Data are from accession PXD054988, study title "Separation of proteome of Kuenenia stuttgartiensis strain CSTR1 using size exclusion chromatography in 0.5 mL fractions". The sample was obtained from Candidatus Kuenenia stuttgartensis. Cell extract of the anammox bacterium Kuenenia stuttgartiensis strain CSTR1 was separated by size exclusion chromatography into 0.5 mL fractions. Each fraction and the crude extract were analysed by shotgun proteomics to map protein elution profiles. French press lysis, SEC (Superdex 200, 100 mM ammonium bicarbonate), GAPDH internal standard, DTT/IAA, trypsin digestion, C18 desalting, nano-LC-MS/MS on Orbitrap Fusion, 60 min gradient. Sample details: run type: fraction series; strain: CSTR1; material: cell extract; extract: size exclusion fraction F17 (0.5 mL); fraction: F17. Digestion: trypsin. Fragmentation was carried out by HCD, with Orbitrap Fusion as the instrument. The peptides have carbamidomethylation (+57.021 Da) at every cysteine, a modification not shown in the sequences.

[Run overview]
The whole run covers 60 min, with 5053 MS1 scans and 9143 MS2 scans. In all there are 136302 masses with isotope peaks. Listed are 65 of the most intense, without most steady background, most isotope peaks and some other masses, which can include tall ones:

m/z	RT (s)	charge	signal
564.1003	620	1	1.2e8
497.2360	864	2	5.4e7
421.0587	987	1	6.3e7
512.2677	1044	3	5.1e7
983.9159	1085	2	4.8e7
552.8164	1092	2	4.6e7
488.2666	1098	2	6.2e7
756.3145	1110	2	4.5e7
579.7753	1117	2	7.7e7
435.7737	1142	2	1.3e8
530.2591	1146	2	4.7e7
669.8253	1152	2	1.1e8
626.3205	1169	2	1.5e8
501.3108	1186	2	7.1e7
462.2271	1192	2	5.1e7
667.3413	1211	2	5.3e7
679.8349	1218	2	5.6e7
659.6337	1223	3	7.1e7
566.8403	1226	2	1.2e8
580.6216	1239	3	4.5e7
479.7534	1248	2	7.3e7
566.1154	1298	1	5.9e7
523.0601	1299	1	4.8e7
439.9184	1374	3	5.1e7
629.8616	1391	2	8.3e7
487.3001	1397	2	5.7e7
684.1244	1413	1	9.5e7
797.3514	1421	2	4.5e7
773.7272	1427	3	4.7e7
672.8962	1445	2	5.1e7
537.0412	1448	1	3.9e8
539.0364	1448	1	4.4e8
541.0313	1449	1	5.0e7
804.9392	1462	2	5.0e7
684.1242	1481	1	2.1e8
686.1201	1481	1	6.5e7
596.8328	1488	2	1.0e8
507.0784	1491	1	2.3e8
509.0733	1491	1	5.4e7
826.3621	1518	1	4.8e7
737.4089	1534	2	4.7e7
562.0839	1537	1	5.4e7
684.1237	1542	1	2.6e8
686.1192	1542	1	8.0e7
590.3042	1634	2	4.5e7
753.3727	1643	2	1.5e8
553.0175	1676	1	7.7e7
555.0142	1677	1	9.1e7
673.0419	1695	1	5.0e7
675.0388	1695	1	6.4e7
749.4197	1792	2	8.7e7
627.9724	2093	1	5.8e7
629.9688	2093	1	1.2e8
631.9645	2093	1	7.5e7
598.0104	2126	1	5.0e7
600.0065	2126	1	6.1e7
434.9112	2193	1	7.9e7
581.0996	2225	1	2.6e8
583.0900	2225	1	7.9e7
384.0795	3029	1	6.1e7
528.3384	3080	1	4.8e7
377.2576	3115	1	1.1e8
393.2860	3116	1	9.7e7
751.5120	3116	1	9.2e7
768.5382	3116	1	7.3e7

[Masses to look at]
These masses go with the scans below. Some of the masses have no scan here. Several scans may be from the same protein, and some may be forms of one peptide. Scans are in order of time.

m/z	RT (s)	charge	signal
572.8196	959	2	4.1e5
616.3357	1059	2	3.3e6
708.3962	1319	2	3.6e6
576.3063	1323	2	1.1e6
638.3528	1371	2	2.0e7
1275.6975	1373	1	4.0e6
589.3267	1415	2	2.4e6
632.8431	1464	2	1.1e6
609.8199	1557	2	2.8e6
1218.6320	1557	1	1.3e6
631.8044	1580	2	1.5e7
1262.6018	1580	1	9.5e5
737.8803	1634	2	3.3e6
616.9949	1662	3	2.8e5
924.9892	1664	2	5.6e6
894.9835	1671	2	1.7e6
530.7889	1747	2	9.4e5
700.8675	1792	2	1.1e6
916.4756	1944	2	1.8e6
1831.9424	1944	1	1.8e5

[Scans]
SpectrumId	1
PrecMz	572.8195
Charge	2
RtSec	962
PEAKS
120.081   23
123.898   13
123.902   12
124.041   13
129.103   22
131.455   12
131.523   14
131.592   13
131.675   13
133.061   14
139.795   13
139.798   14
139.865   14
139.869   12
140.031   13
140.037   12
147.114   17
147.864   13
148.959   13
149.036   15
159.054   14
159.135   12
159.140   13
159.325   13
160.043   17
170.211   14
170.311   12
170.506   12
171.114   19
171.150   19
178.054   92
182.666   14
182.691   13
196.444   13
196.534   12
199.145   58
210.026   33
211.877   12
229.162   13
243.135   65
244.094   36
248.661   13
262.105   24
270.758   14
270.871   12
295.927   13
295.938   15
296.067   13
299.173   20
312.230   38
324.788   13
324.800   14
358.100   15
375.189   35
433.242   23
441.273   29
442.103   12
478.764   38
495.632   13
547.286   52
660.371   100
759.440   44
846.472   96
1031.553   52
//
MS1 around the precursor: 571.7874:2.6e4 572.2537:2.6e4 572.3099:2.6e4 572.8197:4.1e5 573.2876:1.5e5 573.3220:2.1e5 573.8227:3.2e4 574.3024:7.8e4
Peaks accounted for:
y1	147.114
y5	433.242
y6	547.286
y7	660.371
y8	759.440
y9	846.472
y11	1031.553
b2	171.114
b3	299.173
y1-H2O	129.103
y10-H2O++	478.764
Suggested sequence: IGQSVINSGAAK, probability 0.99
From: Beta-ketoacyl-[acyl-carrier-protein] synthase III (fabH, Q1PYH3, Kuenenia stuttgartiensis)

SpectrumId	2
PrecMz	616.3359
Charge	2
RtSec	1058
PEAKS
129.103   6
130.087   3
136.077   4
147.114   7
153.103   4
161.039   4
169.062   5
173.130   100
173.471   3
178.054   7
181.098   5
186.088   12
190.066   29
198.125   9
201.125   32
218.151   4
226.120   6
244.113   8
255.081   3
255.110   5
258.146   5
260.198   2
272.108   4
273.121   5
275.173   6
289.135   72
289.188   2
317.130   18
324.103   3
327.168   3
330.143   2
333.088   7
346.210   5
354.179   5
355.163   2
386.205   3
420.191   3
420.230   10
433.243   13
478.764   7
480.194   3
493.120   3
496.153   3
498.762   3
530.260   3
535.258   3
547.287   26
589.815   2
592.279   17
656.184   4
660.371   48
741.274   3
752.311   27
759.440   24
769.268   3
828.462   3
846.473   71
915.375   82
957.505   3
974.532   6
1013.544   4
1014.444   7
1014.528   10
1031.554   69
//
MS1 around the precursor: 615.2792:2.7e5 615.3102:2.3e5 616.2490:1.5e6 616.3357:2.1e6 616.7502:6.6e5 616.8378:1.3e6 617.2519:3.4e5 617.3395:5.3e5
Against scan 1, this peptide measures about 87.03 Da heavier. Shared peaks include scan 1's y1, y5, y6, y7, y8, y9 and y11. Shifted by that mass: that scan's b2 to 258.146 (b3 here), b3 to 386.205 (b4 here).
Peaks accounted for:
y1	147.114
y2	218.151
y3	289.188
y4	346.210
y5	433.243
y6	547.287
y7	660.371
y8	759.440
y9	846.473
y10	974.532
y11	1031.554
b2	201.125
b3	258.146
b4	386.205
b11	1014.528
y1-H2O	129.103
y1-NH3	130.087
y6-NH3	530.260
y9-H2O	828.462
y10-NH3	957.505
y10-H2O++	478.764
y11-H2O	1013.544
a2	173.130
internal-GQ	186.088
internal-GQS-H2O	255.110
internal-GQS	273.121
internal-NSGA	330.143
Suggested sequence: SIGQSVINSGAAK, probability 0.99
From: Beta-ketoacyl-[acyl-carrier-protein] synthase III (fabH, Q1PYH3, Kuenenia stuttgartiensis)

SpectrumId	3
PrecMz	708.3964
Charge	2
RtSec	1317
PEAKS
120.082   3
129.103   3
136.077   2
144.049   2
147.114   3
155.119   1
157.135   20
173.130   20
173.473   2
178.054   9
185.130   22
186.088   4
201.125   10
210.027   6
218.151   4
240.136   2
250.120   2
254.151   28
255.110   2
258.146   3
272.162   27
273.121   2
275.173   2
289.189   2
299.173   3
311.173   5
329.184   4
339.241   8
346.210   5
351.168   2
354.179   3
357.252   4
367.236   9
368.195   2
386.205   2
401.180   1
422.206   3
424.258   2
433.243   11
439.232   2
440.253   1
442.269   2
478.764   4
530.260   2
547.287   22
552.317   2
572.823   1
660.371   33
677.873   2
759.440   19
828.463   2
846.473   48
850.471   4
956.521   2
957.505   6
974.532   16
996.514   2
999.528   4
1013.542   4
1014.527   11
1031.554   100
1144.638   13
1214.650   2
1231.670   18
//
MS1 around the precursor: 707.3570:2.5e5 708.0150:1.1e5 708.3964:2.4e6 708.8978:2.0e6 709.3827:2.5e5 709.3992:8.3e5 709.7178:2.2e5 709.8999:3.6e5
Compared with scan 2, this peptide measures about 184.12 Da heavier. The peaks in common include scan 2's y4, y5, y6, y7, y8, y9, y10 and y11. Moved by the same mass: that scan's b3 to 442.269 (b5 here).
Peaks accounted for:
y1	147.114
y2	218.151
y3	289.189
y4	346.210
y5	433.243
y6	547.287
y7	660.371
y8	759.440
y9	846.473
y10	974.532
y11	1031.554
y12	1144.638
y12++	572.823
y13	1231.670
b2	185.130
b3	272.162
b5	442.269
y1-H2O	129.103
y2-NH3	201.125
y4-NH3	329.184
y6-NH3	530.260
y9-H2O	828.463
y10-H2O	956.521
y10-NH3	957.505
y10-H2O++	478.764
y11-H2O	1013.542
y11-NH3	1014.527
y13-NH3	1214.650
b3-H2O	254.151
b4-H2O	367.236
b5-H2O	424.258
b6-H2O	552.317
a2	157.135
internal-GQ	186.088
internal-SIG-H2O	240.136
internal-GQS-H2O	255.110
internal-SIG	258.146
internal-GQS	273.121
internal-IGQ	299.173
internal-SIGQ	386.205
Suggested sequence: ALSIGQSVINSGAAK, probability 0.99
From: Beta-ketoacyl-[acyl-carrier-protein] synthase III (fabH, Q1PYH3, Kuenenia stuttgartiensis)

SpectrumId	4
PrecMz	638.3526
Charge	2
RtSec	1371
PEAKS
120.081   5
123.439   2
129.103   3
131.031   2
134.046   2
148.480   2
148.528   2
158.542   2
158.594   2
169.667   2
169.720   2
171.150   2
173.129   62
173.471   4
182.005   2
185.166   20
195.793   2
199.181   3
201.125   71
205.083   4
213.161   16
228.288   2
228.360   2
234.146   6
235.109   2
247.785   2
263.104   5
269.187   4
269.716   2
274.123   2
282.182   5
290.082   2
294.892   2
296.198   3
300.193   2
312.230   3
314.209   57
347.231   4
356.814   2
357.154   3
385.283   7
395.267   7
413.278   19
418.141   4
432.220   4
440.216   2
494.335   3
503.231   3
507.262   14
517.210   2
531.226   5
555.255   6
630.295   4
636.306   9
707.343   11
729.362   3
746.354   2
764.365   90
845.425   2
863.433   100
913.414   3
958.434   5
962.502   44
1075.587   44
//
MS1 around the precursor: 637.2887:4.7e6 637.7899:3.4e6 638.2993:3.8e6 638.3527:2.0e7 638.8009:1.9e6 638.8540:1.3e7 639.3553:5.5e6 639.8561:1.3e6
Peaks accounted for:
y2	234.146
y3	347.231
y4	507.262
y5	636.306
y6	707.343
y7	764.365
y8	863.433
y8++	432.220
y9	962.502
y10	1075.587
b2	201.125
b3	314.209
b4	413.278
y1-H2O	129.103
y7-H2O	746.354
y8-H2O	845.425
b3-H2O	296.198
b4-H2O	395.267
b5-H2O	494.335
a2	173.129
a4	385.283
internal-VL-CO	185.166
internal-VL	213.161
internal-CL	274.123
internal-EC	290.082
internal-VLV	312.230
internal-GAEC	418.141
Suggested sequence: TVLVVGAECLSK, probability 0.99
From: Beta-ketoacyl-[acyl-carrier-protein] synthase III (fabH, Q1PYH3, Kuenenia stuttgartiensis)

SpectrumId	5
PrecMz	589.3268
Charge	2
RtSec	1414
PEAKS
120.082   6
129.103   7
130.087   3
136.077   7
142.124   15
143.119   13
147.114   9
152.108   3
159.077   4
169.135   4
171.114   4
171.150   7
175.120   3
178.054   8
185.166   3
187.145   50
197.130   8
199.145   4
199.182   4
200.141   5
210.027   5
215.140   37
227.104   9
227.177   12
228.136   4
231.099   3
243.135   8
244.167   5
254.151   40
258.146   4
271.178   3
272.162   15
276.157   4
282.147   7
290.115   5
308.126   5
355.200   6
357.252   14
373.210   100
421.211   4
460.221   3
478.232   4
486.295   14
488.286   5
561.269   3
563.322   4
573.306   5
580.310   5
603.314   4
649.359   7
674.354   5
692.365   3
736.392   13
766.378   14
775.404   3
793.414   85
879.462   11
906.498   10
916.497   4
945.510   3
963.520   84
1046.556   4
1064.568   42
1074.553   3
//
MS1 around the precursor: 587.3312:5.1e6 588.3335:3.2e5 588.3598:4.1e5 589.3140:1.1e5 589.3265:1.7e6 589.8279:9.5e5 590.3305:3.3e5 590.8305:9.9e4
Peaks accounted for:
y1	147.114
y2	276.157
y3	373.210
y4	486.295
y5	649.359
y6	736.392
y7	793.414
y8	906.498
y9	963.520
y10	1064.568
b2	215.140
b3	272.162
b7	692.365
y1-H2O	129.103
y1-NH3	130.087
y2-H2O	258.146
y3-H2O	355.200
y7-H2O	775.404
y9-H2O	945.510
y10-H2O	1046.556
b2-H2O	197.130
b3-H2O	254.151
b7-H2O	674.354
a2	187.145
a3	244.167
internal-GI-CO	143.119
internal-TG	159.077
internal-GI	171.114
internal-PE	227.104
internal-GIG	228.136
internal-GSY-H2O	290.115
internal-GSY	308.126
internal-IGSY	421.211
Imm-Y	136.077
Suggested sequence: ITGIGSYLPEK, probability 0.99
From: Beta-ketoacyl-[acyl-carrier-protein] synthase III (fabH, Q1PYH3, Kuenenia stuttgartiensis)

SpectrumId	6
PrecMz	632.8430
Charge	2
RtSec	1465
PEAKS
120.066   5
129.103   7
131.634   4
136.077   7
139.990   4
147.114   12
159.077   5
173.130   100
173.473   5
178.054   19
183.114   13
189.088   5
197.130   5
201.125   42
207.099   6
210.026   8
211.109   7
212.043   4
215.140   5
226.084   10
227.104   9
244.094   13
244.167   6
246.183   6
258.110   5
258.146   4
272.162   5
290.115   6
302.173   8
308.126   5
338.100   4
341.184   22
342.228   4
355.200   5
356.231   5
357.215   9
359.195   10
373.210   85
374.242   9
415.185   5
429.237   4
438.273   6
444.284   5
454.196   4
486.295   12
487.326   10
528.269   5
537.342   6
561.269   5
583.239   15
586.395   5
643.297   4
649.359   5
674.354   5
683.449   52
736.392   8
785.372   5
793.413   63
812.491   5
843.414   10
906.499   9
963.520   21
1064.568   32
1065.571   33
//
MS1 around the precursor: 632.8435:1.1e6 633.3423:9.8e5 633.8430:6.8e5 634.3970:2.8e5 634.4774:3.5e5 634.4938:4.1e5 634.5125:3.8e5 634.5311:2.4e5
Against scan 5, the neutral mass is about 87.03 Da heavier. Recurring here: that scan's y3, y4, y5, y6, y7, y8, y9 and y10. Shifted by that mass: scan 5's b2 to 302.173 (b3 here), b3 to 359.195 (b4 here).
Peaks accounted for:
y1	147.114
y3	373.210
y4	486.295
y5	649.359
y6	736.392
y7	793.413
y8	906.499
y9	963.520
y10	1064.568
b2	201.125
b3	302.173
b4	359.195
y1-H2O	129.103
y2-H2O	258.146
y3-H2O	355.200
b2-H2O	183.114
b4-H2O	341.184
a2	173.130
internal-TG	159.077
internal-IT-H2O	197.130
internal-IT	215.140
internal-PE	227.104
internal-ITG	272.162
internal-GSY-H2O	290.115
internal-GSY	308.126
Imm-Y	136.077
y10 iso1	1065.571
Suggested sequence: SITGIGSYLPEK, probability 0.99
From: Beta-ketoacyl-[acyl-carrier-protein] synthase III (fabH, Q1PYH3, Kuenenia stuttgartiensis)

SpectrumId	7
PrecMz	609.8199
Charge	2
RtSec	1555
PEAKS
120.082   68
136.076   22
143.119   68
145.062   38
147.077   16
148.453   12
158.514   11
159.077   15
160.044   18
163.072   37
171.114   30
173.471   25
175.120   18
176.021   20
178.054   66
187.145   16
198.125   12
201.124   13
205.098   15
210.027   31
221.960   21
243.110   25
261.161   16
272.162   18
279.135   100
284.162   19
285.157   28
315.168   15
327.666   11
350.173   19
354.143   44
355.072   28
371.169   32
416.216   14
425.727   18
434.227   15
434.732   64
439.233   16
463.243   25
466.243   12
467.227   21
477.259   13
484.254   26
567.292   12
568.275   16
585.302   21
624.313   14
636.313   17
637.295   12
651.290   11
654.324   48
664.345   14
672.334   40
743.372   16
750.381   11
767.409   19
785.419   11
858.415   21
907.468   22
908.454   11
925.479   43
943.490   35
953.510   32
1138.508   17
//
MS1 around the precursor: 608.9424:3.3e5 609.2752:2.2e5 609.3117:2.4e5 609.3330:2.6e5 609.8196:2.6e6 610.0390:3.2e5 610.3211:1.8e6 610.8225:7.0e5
Peaks accounted for:
y2	163.072
y5	434.227
b2	243.110
b3	371.169
b4	484.254
b5	585.302
b6	672.334
b7	785.419
b9	943.490
y2-H2O	145.062
y4-H2O	315.168
y5-H2O	416.216
b3-NH3	354.143
b4-H2O	466.243
b4-NH3	467.227
b5-H2O	567.292
b5-NH3	568.275
b6-H2O	654.324
b7-H2O	767.409
b9-H2O	925.479
internal-ITG	272.162
Suggested sequence: QNQITSITGIGS, probability 0.99
From: Beta-ketoacyl-[acyl-carrier-protein] synthase III (fabH, Q1PYH3, Kuenenia stuttgartiensis)

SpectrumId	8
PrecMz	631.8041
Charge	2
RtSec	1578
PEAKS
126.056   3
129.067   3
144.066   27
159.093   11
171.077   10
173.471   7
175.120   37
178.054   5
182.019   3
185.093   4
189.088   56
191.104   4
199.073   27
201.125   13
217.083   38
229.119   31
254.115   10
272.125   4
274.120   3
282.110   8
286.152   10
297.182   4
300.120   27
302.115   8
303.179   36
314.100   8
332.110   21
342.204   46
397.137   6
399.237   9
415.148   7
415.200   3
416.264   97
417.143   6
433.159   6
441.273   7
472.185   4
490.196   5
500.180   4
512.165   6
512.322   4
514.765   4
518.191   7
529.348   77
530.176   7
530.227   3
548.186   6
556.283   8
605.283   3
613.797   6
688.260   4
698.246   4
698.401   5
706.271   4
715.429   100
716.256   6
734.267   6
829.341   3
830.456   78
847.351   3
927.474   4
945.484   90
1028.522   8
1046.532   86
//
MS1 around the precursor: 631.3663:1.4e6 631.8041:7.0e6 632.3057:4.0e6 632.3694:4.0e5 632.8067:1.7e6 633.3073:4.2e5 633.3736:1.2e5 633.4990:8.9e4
Peaks accounted for:
y1	175.120
y2	303.179
y3	416.264
y4	529.348
y5	715.429
y6	830.456
y7	945.484
y8	1046.532
b2	217.083
b4	433.159
b5	548.186
b6	734.267
b7	847.351
y2-NH3	286.152
y3-NH3	399.237
y4-NH3	512.322
y5-NH3	698.401
y7-H2O	927.474
y8-H2O	1028.522
y8-H2O++	514.765
b2-H2O	199.073
b3-H2O	300.120
b4-H2O	415.148
b5-H2O	530.176
b6-H2O	716.256
b7-H2O	829.341
a2	189.088
a6	706.271
internal-DW-CO	274.120
internal-DW	302.115
internal-TDD-H2O	314.100
internal-TDD	332.110
internal-DWI	415.200
internal-DDW	417.143
internal-TDDW	518.191
internal-DDWI	530.227
Imm-W	159.093
Suggested sequence: DTTDDWILQR, probability 0.99
From: Beta-ketoacyl-[acyl-carrier-protein] synthase III (fabH, Q1PYH3, Kuenenia stuttgartiensis)

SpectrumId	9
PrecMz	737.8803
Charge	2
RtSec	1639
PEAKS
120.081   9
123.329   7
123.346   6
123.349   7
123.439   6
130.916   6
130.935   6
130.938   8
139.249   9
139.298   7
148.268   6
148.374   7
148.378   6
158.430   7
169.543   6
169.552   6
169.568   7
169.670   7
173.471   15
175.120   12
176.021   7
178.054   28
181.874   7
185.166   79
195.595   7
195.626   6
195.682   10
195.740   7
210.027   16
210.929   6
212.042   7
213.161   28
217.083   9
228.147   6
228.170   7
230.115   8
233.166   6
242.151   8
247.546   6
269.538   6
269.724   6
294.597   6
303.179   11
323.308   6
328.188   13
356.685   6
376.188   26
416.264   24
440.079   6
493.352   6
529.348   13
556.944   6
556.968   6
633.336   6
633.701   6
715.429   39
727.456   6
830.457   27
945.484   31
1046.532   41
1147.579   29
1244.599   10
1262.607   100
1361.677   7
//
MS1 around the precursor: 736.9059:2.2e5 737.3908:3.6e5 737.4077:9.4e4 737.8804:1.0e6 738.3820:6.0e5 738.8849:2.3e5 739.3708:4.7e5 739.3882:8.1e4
Compared with scan 8, this peptide measures about 212.15 Da heavier. Shared peaks include that scan's y1, y2, y3, y4, y5, y6, y7 and y8.
Peaks accounted for:
y1	175.120
y2	303.179
y3	416.264
y4	529.348
y5	715.429
y6	830.457
y7	945.484
y8	1046.532
y9	1147.579
y10	1262.607
y11	1361.677
b2	213.161
b3	328.188
y10-H2O	1244.599
a2	185.166
internal-DT	217.083
internal-LQ	242.151
Suggested sequence: LVDTTDDWILQR, probability 0.99
From: Beta-ketoacyl-[acyl-carrier-protein] synthase III (fabH, Q1PYH3, Kuenenia stuttgartiensis)

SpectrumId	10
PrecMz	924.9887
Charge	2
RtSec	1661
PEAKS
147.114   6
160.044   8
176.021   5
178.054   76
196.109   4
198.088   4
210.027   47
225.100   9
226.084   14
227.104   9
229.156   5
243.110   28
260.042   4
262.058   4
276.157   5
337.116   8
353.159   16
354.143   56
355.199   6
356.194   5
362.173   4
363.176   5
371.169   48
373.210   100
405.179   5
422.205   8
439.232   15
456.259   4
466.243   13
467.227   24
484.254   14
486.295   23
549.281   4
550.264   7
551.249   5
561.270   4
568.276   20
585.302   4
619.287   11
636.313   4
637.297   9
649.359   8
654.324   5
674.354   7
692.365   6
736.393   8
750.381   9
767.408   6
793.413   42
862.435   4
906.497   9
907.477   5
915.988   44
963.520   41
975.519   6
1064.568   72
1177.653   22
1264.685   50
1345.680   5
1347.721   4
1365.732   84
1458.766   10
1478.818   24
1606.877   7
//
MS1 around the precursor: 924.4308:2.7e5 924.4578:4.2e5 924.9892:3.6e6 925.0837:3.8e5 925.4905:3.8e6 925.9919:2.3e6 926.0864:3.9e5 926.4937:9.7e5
Against scan 6, this peptide measures about 584.29 Da heavier. The peaks in common include that scan's y3, y4, y5, y6, y7, y8, y9 and y10.
Peaks accounted for:
y1	147.114
y2	276.157
y3	373.210
y4	486.295
y5	649.359
y6	736.393
y7	793.413
y8	906.497
y9	963.520
y10	1064.568
y11	1177.653
y12	1264.685
y13	1365.732
y14	1478.818
y15	1606.877
b2	243.110
b3	371.169
b4	484.254
b5	585.302
y3-H2O	355.199
y13-H2O	1347.721
b2-H2O	225.100
b2-NH3	226.084
b3-H2O	353.159
b3-NH3	354.143
b4-H2O	466.243
b4-NH3	467.227
b5-NH3	568.276
b6-H2O	654.324
b7-H2O	767.408
b13-H2O	1345.680
b14-H2O	1458.766
a4	456.259
precursor-H2O++	915.988
internal-PE	227.104
internal-NQI	356.194
Suggested sequence: QNQITSITGIGSYLPEK, probability 0.99
From: Beta-ketoacyl-[acyl-carrier-protein] synthase III (fabH, Q1PYH3, Kuenenia stuttgartiensis)

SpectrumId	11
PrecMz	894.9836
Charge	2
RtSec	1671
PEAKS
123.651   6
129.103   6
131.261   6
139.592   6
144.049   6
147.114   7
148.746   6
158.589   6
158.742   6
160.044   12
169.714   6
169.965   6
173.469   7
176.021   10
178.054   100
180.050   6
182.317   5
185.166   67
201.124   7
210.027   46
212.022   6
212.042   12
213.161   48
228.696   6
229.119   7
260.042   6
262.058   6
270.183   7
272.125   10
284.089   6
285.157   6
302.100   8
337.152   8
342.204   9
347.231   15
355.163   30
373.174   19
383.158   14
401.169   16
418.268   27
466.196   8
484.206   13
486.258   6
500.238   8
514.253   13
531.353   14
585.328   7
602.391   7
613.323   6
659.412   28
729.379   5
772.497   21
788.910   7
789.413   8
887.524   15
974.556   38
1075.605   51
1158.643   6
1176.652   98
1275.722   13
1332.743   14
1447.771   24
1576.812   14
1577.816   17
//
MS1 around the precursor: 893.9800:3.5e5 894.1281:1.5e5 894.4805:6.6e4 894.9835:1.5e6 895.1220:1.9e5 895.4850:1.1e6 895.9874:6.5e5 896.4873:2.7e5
Peaks accounted for:
y1	147.114
y3	347.231
y4	418.268
y5	531.353
y6	602.391
y7	659.412
y8	772.497
y9	887.524
y10	974.556
y11	1075.605
y12	1176.652
y13	1275.722
y14	1332.743
y15	1447.771
y16	1576.812
y16++	788.910
b2	213.161
b3	342.204
b5	514.253
b6	613.323
y1-H2O	129.103
y12-H2O	1158.643
a2	185.166
a5	486.258
a6	585.328
internal-VT	201.124
internal-VE	229.119
internal-N[Deamidated]GV	272.125
internal-EN[Deamidated]G-H2O	284.089
internal-EN[Deamidated]G	302.100
internal-N[Deamidated]GVT	373.174
internal-VEN[Deamidated]G	401.169
y16++ iso1	789.413
y16 iso1	1577.816
Suggested sequence: IVEN[Deamidated]GVTTSDLGAIASLK, probability 0.99
From: Beta-ketoacyl-[acyl-carrier-protein] synthase III (fabH, Q1PYH3, Kuenenia stuttgartiensis)

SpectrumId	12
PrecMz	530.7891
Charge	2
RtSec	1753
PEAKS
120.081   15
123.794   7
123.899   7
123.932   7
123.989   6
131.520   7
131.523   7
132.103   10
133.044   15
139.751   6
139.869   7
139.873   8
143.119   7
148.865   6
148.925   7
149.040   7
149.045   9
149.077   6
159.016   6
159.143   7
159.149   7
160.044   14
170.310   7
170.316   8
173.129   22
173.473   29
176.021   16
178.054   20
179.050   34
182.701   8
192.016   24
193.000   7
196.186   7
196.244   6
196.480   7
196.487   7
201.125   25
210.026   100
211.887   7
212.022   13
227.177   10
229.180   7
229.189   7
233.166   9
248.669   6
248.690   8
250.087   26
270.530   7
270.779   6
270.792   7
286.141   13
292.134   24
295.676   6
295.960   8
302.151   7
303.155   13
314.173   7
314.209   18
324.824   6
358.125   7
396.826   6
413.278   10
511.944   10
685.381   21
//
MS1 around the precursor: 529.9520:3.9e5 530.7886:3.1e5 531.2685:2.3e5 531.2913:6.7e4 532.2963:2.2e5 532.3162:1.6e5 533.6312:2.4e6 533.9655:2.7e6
Relative to scan 4, this peptide measures about 215.13 Da lighter. Shared peaks include scan 4's b2, b3 and b4. Shifted by that mass: that scan's y3 to 132.103 (y1 here), y4 to 292.134 (y2 here).
Peaks accounted for:
y1	132.103
y2	292.134
b2	201.125
b3	314.209
b4	413.278
a2	173.129
Imm-C(cam)	133.044
Suggested sequence: TVLVVGAECL, probability 0.70
From: Beta-ketoacyl-[acyl-carrier-protein] synthase III (fabH, Q1PYH3, Kuenenia stuttgartiensis), if the peptide is right

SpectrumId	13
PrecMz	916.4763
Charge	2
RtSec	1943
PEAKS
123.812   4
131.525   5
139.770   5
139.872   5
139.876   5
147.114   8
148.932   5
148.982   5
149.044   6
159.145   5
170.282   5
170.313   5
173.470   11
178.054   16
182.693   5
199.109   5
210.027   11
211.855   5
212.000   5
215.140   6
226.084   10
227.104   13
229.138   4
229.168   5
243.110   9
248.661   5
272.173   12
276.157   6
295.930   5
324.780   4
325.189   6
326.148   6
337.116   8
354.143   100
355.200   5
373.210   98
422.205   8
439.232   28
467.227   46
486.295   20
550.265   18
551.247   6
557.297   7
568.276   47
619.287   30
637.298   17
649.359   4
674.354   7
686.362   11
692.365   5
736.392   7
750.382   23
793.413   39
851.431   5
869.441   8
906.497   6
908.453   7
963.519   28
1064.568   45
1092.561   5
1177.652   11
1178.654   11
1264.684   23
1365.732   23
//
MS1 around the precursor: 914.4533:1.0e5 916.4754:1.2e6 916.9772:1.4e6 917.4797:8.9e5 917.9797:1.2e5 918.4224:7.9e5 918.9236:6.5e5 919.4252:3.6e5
Compared with scan 10, the neutral mass is about 17.02 Da lighter. Shared peaks include that scan's y6, y7, y8, y9, y10, y11, y12 and y13. Shifted by that mass: scan 10's b2 to 226.084, b3 to 354.143, b4 to 467.227, b5 to 568.276.
Peaks accounted for:
y1	147.114
y2	276.157
y3	373.210
y4	486.295
y5	649.359
y6	736.392
y7	793.413
y8	906.497
y9	963.519
y10	1064.568
y11	1177.652
y12	1264.684
y13	1365.732
b2	226.084
b3	354.143
b4	467.227
b5	568.276
b8	869.441
y3-H2O	355.200
b3-NH3	337.116
b5-H2O	550.265
b5-NH3	551.247
b6-H2O	637.298
b7-H2O	750.382
b8-H2O	851.431
b9-H2O	908.453
a3	326.148
a4	439.232
internal-PE-CO	199.109
internal-IT	215.140
internal-PE	227.104
internal-NQ	243.110
y11 iso1	1178.654
Suggested sequence: [Gln->pyro-Glu]-QNQITSITGIGSYLPEK, probability 0.99
From: Beta-ketoacyl-[acyl-carrier-protein] synthase III (fabH, Q1PYH3, Kuenenia stuttgartiensis)

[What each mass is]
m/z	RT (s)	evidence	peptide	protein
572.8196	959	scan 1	IGQSVINSGAAK	fabH
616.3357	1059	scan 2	SIGQSVINSGAAK	fabH
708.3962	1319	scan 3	ALSIGQSVINSGAAK	fabH
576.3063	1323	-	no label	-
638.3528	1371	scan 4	TVLVVGAECLSK	fabH
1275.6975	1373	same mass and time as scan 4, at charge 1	TVLVVGAECLSK	fabH
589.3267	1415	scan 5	ITGIGSYLPEK	fabH
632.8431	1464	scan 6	SITGIGSYLPEK	fabH
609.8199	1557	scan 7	QNQITSITGIGS	fabH
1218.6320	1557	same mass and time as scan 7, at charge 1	QNQITSITGIGS	fabH
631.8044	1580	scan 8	DTTDDWILQR	fabH
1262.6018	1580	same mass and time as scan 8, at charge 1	DTTDDWILQR	fabH
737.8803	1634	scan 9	LVDTTDDWILQR	fabH
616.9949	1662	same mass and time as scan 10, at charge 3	QNQITSITGIGSYLPEK	fabH
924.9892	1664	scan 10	QNQITSITGIGSYLPEK	fabH
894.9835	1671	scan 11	IVEN[Deamidated]GVTTSDLGAIASLK	fabH
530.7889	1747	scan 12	TVLVVGAECL (uncertain)	fabH, if the peptide is right
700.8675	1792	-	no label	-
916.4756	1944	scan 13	[Gln->pyro-Glu]-QNQITSITGIGSYLPEK	fabH
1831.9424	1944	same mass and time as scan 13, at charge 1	[Gln->pyro-Glu]-QNQITSITGIGSYLPEK	fabH

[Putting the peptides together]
- Scans 1, 2, 3, 4, 5, 6, 7, 8, 9, 10, 11 and 13: 11 peptides of Beta-ketoacyl-[acyl-carrier-protein] synthase III (fabH, Q1PYH3, Kuenenia stuttgartiensis). These scans cover residues 10-26, 36-47, 55-72 and 129-155 of its 336 residues. Scan 12 may belong here too.